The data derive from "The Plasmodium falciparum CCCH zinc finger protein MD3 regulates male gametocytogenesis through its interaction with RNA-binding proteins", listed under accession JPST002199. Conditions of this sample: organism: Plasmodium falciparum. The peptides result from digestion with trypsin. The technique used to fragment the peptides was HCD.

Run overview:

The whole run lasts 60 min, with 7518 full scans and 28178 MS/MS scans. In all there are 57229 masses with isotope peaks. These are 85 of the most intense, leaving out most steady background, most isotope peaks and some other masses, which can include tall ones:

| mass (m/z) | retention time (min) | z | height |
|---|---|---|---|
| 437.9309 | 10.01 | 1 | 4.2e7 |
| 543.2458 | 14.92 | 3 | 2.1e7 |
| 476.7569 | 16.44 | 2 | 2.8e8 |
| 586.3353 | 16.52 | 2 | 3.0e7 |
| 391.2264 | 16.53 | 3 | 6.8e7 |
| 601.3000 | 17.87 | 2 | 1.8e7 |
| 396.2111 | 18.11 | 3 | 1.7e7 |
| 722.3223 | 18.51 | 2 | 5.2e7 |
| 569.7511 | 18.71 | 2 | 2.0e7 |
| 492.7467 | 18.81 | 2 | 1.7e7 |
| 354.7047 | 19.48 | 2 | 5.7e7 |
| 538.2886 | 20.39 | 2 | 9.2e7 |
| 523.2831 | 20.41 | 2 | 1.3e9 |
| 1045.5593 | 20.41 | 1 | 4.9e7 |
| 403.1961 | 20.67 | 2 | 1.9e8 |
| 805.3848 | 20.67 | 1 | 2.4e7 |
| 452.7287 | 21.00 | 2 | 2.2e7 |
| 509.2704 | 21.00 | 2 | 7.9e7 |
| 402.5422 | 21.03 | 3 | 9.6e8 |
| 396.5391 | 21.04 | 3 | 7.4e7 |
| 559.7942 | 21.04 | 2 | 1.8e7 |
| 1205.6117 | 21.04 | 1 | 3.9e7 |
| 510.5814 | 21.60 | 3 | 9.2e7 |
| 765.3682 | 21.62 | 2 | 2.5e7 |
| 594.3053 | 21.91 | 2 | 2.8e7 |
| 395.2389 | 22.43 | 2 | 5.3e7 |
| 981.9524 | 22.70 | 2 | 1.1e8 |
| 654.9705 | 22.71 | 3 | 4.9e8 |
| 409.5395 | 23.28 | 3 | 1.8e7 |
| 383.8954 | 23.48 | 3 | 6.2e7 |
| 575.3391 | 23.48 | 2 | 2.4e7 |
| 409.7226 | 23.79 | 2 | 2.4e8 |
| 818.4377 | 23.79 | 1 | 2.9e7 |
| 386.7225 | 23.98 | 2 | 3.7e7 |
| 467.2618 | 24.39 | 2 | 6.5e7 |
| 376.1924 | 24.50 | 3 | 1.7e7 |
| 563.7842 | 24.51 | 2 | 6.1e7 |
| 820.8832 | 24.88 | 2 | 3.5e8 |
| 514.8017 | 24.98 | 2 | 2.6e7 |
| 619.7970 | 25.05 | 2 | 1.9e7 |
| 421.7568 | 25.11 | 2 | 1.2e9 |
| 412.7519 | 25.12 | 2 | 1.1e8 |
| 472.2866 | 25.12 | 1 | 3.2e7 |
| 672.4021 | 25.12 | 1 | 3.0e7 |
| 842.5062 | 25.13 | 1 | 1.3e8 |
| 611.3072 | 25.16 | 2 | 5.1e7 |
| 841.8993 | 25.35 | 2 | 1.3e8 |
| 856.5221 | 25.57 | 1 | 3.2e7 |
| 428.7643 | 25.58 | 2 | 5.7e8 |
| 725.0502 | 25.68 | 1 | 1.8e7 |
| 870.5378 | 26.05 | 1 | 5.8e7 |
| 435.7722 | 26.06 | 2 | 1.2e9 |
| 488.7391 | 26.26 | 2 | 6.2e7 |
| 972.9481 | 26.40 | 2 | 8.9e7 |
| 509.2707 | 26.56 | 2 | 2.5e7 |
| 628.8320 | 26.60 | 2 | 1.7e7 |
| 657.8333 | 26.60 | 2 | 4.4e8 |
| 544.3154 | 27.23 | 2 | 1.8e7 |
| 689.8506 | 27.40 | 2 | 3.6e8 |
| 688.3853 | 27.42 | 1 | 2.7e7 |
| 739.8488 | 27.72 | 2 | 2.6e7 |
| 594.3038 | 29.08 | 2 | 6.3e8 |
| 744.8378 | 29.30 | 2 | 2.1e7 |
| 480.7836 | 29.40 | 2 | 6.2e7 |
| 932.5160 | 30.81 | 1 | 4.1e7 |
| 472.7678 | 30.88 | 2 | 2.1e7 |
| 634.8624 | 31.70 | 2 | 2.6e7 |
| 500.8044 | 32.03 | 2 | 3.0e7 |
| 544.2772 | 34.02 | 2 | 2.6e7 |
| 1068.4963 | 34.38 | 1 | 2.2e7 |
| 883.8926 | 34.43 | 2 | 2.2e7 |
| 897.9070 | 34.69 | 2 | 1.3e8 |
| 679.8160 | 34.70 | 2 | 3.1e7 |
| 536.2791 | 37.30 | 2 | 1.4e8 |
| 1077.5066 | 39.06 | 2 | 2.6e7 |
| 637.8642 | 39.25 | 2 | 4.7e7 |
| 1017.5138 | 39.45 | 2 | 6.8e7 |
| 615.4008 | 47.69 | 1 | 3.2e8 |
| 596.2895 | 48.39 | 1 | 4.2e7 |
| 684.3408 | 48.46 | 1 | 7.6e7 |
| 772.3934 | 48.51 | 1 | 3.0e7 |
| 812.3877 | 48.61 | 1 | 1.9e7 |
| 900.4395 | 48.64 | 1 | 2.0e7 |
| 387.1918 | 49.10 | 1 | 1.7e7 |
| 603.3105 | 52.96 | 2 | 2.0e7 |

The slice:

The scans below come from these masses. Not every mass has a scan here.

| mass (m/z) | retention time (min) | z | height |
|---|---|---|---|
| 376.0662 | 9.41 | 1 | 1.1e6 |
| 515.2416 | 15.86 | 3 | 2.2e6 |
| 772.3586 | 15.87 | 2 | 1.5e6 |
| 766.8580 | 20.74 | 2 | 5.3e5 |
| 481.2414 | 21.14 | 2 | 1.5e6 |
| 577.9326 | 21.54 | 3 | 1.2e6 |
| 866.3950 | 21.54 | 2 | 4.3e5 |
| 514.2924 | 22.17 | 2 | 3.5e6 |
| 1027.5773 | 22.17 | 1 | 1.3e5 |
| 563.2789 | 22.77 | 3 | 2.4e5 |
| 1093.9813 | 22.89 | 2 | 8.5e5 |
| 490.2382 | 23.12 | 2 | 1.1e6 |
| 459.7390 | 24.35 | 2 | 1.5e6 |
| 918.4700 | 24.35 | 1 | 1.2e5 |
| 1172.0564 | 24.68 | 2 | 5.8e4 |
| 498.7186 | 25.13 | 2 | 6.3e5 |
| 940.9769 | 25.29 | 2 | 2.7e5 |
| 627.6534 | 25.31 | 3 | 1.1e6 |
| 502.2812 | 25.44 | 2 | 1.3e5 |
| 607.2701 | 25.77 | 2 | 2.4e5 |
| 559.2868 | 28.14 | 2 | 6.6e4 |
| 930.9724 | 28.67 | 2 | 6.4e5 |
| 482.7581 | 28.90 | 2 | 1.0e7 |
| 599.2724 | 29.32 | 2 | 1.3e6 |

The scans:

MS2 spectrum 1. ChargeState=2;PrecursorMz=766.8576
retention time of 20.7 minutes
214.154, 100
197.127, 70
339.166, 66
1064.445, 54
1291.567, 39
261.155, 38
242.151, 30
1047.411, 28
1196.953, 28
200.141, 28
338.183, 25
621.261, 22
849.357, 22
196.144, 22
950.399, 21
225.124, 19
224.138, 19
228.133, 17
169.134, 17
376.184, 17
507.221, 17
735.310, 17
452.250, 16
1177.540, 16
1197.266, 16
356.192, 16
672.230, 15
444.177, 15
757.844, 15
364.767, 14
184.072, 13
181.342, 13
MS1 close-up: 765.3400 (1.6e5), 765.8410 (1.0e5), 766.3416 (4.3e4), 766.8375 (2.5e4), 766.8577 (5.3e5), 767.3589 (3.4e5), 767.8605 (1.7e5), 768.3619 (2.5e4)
Suggested sequence: QININTNNNMDNK - 99%
Peaks accounted for: IN-CO internal (200.14); a2 (214.15); b2-H2O (224.14); b2-NH3 (225.12); IN internal (228.13); b2 (242.15); y2 (261.16); b3-H2O (338.18); b3-NH3 (339.17); b3 (356.19); y3 (376.18); b4-NH3 (452.25); y4 (507.22); y5 (621.26); y6 (735.31); precursor-H2O++ (757.84); y7 (849.36); y8 (950.40); y9-NH3 (1047.41); y9 (1064.45); y10 (1177.54); y11 (1291.57)

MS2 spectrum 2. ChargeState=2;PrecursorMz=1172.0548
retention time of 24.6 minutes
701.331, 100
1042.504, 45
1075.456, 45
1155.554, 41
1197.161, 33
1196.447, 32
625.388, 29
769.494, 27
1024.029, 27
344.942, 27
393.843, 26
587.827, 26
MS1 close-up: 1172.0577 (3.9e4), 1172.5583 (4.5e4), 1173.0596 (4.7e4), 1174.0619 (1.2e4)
Suggested sequence: [-17.0265]-QNNENSNKYIIQNVPNNNSR - 60%; or none of these - 40%
Peaks accounted for: y6 (701.33); y9 (1042.50); b9 (1075.46)

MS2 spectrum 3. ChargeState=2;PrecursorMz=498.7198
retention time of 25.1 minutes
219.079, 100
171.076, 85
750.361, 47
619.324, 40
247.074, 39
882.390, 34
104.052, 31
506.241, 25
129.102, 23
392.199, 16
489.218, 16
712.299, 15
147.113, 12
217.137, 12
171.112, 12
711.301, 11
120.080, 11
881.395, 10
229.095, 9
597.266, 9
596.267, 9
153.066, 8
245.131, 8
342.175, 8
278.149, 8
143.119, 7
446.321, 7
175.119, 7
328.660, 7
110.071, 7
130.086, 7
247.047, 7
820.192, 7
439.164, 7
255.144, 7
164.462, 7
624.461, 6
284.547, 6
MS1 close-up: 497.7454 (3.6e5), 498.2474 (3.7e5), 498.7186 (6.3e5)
Suggested sequence: DMMINNMK - 99%
Peaks accounted for: imm M (104.05); y1-H2O (129.10); y1-NH3 (130.09); y1 (147.11); MI-CO internal (217.14); a2 (219.08); NN internal (229.10); MI internal (245.13); b2 (247.07); y2 (278.15); INN internal (342.18); y3 (392.20); y4-NH3 (489.22); y4 (506.24); y5 (619.32); y6 (750.36); y7 (881.40)

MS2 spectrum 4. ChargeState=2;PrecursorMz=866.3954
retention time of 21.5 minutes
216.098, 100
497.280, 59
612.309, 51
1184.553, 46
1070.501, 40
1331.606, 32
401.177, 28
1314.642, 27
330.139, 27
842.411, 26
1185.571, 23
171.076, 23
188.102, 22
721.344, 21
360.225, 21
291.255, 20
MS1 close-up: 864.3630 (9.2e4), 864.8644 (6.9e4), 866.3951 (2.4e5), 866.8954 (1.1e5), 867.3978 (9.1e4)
Suggested sequence: NTNAFNNNMVDHNVK - 99%
Peaks accounted for: a2 (188.10); b2 (216.10); b3 (330.14); y3 (360.23); b4 (401.18); y4 (497.28); y5 (612.31); y7 (842.41); y9 (1070.50); y10 (1184.55); y11 (1331.61)

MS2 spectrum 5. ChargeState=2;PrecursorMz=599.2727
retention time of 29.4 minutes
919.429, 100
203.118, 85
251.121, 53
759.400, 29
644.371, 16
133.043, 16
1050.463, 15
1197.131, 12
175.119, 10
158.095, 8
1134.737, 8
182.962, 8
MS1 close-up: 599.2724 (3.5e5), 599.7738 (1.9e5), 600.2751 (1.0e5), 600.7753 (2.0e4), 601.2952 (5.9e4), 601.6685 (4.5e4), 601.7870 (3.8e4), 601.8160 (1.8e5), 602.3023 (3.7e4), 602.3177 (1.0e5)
Suggested sequence: FMC[+57.0215]DENLIR - 99%
Peaks accounted for: imm C(cam) (133.04); y1-NH3 (158.10); y1 (175.12); a2 (251.12); y5 (644.37); y6 (759.40); y7 (919.43); y8 (1050.46)

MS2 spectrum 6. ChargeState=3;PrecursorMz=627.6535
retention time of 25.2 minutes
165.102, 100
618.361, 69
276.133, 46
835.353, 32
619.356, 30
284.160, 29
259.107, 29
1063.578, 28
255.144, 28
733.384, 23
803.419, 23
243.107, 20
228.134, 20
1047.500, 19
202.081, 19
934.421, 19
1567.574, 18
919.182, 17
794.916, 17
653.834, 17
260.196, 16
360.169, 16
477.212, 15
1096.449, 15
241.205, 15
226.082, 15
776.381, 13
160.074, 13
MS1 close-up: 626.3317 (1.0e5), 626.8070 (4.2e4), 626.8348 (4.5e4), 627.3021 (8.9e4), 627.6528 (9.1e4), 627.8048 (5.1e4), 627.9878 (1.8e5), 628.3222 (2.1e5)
Suggested sequence: FQNSVNQTTKDPNFLK - 90%
Peaks accounted for: b2-NH3 (259.11); y2 (260.20); b2 (276.13); b4 (477.21); y5 (618.36); y6 (733.38); y14-NH3++ (794.92); y14++ (803.42); y9 (1063.58)

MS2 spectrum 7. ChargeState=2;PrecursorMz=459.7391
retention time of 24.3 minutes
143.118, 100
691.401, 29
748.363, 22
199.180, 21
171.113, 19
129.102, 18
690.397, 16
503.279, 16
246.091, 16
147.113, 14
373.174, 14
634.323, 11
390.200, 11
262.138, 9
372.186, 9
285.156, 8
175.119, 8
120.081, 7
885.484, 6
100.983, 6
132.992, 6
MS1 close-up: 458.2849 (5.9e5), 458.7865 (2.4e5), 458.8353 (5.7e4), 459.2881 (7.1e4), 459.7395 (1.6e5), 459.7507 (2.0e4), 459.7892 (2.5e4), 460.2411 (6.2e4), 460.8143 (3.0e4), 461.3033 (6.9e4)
Suggested sequence: GINMLQDK - 99%
Peaks accounted for: y1-H2O (129.10); a2 (143.12); y1 (147.11); b2 (171.11); NM internal (246.09); y2 (262.14); b3 (285.16); y3-H2O (372.19); y3-NH3 (373.17); y3 (390.20); y4 (503.28); y5 (634.32); y6 (748.36)

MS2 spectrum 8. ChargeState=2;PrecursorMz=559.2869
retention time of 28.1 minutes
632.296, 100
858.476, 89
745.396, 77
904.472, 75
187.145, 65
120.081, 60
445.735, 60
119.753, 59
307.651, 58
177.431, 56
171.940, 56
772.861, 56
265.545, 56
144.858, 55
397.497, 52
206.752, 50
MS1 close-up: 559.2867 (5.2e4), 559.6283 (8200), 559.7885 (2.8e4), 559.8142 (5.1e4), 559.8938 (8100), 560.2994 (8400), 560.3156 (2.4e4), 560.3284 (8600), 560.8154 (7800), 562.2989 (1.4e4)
Suggested sequence: QMLLNEVDR - 80%; or none of these - 20%
Peaks accounted for: y5-H2O++ (307.65); y5 (632.30); y6 (745.40); y7 (858.48)

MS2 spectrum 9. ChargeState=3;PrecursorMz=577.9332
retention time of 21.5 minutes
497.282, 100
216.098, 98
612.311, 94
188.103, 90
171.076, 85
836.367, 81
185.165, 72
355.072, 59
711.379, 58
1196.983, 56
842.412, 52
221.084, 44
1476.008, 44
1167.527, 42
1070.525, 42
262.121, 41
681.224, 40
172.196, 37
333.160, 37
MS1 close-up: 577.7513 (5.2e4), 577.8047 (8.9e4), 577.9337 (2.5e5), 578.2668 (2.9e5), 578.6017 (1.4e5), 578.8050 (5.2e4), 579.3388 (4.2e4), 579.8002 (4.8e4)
Same neutral mass as scan 4, at another charge and at about the same time. Recurring here: scan 4's b2, y4, y5 and y7.
Suggested sequence: NTNAFNNNMVDHNVK - 90%
Peaks accounted for: a2 (188.10); b2 (216.10); FN internal (262.12); y4 (497.28); y5 (612.31); y6 (711.38); y7 (842.41); y10-NH3 (1167.53)

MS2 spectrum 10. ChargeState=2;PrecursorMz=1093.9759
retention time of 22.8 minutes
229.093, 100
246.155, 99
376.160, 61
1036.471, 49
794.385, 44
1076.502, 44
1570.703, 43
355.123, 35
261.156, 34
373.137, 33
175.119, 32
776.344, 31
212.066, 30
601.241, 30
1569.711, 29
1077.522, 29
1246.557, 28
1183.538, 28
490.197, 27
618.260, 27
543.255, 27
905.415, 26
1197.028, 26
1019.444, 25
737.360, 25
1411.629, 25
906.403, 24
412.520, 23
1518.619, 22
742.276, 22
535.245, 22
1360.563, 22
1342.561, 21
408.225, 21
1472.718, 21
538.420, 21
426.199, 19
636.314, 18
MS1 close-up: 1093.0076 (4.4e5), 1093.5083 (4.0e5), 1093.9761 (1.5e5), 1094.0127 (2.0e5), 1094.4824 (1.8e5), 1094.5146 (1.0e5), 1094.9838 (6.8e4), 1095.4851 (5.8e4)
Suggested sequence: NNFNQGTNNFNQGTNNFNK - 90%
Peaks accounted for: b2-NH3 (212.07); b2 (229.09); y2 (261.16); b3 (376.16); y3 (408.23); b4 (490.20); b5-NH3 (601.24); b5 (618.26); y5 (636.31); y6 (737.36); b7 (776.34); y7 (794.39); y8-NH3 (905.42); y16++ (906.40); y9-NH3 (1019.44); y9 (1036.47); y10 (1183.54); y12 (1411.63); y14 (1569.71); y14 13C (1570.70)

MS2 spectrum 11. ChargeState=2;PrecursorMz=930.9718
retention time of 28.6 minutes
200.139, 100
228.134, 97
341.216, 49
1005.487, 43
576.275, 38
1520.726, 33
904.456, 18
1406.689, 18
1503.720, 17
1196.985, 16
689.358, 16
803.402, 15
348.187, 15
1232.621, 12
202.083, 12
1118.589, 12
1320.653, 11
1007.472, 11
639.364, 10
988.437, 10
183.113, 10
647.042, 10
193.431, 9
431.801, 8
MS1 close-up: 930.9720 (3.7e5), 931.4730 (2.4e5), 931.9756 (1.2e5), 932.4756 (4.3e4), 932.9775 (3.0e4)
Suggested sequence: NLINSSNITTNLNNNSK - 99%
Peaks accounted for: a2 (200.14); NS internal (202.08); b2 (228.13); b3 (341.22); y3 (348.19); y5 (576.28); y6 (689.36); y7 (803.40); y8 (904.46); y9 (1005.49); y10 (1118.59); y11 (1232.62); y13 (1406.69); y14-NH3 (1503.72); y14 (1520.73)

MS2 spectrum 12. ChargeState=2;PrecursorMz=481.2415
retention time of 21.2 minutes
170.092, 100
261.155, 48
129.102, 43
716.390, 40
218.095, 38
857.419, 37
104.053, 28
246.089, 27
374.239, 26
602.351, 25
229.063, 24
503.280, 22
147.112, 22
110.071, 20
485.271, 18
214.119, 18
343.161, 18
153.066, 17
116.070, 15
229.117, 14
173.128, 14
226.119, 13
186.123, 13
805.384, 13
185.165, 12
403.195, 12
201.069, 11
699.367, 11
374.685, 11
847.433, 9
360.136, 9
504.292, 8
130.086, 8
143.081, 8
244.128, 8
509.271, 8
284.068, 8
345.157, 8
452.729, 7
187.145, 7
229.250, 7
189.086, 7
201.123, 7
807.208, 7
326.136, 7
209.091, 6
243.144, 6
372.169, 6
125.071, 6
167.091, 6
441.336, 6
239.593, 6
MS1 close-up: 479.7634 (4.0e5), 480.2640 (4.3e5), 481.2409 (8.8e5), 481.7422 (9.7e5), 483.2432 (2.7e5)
Suggested sequence: NMNVELNK - 99%
Peaks accounted for: imm M (104.05); y1-H2O (129.10); y1-NH3 (130.09); y1 (147.11); NV-CO internal (186.12); VE-CO internal (201.12); NV internal (214.12); a2 (218.10); b2-NH3 (229.06); VE internal (229.12); y2-H2O (243.14); y2-NH3 (244.13); b2 (246.09); y2 (261.16); NVE internal (343.16); MNV internal (345.16); b3 (360.14); y3 (374.24); y4-H2O (485.27); y4 (503.28); y5 (602.35); y6-NH3 (699.37); y6 (716.39); y7 (847.43)

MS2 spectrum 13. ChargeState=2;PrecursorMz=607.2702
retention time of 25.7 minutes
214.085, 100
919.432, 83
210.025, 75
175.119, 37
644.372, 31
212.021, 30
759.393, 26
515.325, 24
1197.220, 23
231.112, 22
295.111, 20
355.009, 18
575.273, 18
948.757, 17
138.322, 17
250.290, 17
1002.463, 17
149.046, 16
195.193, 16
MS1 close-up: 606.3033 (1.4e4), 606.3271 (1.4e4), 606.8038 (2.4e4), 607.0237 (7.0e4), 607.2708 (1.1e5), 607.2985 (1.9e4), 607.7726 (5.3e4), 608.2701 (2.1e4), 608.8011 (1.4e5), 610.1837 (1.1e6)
Compared with scan 5, this peptide measures about 16.00 Da heavier. Shared peaks include scan 5's y1, y5, y6 and y7.
Suggested sequence: FM[+15.9949]C[+57.0215]DENLIR - 99%
Peaks accounted for: y1 (175.12); b2-CH4SO (231.11); b2 (295.11); y4 (515.33); precursor-CH4SO++ (575.27); y5 (644.37); y6 (759.39); y7 (919.43); y8-CH4SO (1002.46)

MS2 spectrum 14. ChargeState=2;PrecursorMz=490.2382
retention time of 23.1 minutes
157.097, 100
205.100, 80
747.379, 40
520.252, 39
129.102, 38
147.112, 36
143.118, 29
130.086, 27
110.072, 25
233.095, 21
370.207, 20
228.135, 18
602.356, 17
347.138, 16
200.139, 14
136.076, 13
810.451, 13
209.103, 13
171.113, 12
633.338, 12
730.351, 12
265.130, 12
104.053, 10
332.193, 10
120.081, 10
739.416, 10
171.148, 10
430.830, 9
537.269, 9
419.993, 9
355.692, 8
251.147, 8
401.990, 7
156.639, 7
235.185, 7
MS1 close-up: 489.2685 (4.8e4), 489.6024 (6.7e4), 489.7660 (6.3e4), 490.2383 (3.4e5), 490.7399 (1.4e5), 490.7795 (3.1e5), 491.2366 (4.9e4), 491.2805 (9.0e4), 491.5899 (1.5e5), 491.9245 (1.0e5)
Suggested sequence: TMNLGMNAK - 99%
Peaks accounted for: imm M (104.05); y1-H2O (129.10); y1-NH3 (130.09); LG-CO internal (143.12); y1 (147.11); LG internal (171.11); y2-H2O (200.14); a2 (205.10); NL internal (228.14); b2 (233.10); y3 (332.19); b3 (347.14); y5 (520.25); y6 (633.34); y7-NH3 (730.35); y7 (747.38)

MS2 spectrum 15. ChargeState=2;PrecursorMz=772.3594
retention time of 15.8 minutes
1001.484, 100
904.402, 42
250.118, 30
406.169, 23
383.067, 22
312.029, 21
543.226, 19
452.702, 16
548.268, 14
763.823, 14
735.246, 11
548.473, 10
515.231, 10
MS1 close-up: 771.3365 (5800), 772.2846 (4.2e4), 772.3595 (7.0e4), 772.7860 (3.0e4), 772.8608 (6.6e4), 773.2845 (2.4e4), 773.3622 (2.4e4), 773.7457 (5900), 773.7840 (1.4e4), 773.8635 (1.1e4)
Suggested sequence: NYQHPENINTGEK - 90%
Peaks accounted for: a2 (250.12); b3 (406.17); b4 (543.23); y5 (548.27); y9 (1001.48)

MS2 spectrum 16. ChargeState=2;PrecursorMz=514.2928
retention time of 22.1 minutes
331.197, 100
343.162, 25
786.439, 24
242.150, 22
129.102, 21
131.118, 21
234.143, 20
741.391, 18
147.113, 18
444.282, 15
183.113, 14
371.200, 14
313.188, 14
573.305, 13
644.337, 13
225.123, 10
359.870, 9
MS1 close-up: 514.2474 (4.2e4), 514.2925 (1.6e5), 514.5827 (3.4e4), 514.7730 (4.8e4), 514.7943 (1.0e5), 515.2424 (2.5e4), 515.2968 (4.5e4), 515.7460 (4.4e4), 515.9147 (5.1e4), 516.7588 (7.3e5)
Suggested sequence: IQENVIPSK - 99%
Peaks accounted for: y1-H2O (129.10); y1 (147.11); b2-NH3 (225.12); y2 (234.14); b2 (242.15); y3-H2O (313.19); y3 (331.20); ENV internal (343.16); b3 (371.20); y4 (444.28); y7 (786.44)

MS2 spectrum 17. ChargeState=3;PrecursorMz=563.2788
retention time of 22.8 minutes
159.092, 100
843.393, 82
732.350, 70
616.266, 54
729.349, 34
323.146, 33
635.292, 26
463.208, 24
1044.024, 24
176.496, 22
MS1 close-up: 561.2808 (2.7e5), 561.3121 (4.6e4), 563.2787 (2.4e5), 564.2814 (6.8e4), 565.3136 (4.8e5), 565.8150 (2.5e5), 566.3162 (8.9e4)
Suggested sequence: RNSEEINLPGTENSK - 90%
Peaks accounted for: b5 (616.27); y6 (635.29); b6 (729.35); y7 (732.35); b7 (843.39)

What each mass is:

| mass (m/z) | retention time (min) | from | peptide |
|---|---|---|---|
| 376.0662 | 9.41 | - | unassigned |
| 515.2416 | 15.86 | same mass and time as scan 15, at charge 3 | NYQHPENINTGEK |
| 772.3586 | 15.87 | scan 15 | NYQHPENINTGEK |
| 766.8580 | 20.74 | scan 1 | QININTNNNMDNK |
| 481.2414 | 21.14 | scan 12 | NMNVELNK |
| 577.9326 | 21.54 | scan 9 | NTNAFNNNMVDHNVK |
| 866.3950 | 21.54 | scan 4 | NTNAFNNNMVDHNVK |
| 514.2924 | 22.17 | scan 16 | IQENVIPSK |
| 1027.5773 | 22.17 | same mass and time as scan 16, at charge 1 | IQENVIPSK |
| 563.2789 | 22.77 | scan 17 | RNSEEINLPGTENSK |
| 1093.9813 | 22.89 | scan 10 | NNFNQGTNNFNQGTNNFNK |
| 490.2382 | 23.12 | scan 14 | TMNLGMNAK |
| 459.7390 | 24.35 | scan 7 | GINMLQDK |
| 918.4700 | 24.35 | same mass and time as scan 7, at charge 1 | GINMLQDK |
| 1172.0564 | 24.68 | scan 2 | [-17.0265]-QNNENSNKYIIQNVPNNNSR (uncertain) |
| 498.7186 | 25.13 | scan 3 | DMMINNMK |
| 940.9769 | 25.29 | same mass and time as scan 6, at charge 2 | FQNSVNQTTKDPNFLK |
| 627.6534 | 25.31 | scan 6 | FQNSVNQTTKDPNFLK |
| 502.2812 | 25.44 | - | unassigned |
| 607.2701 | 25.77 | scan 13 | FM[+15.9949]C[+57.0215]DENLIR |
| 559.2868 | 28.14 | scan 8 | QMLLNEVDR (uncertain) |
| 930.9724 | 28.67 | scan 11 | NLINSSNITTNLNNNSK |
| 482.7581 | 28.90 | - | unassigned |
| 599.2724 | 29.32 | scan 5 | FMC[+57.0215]DENLIR |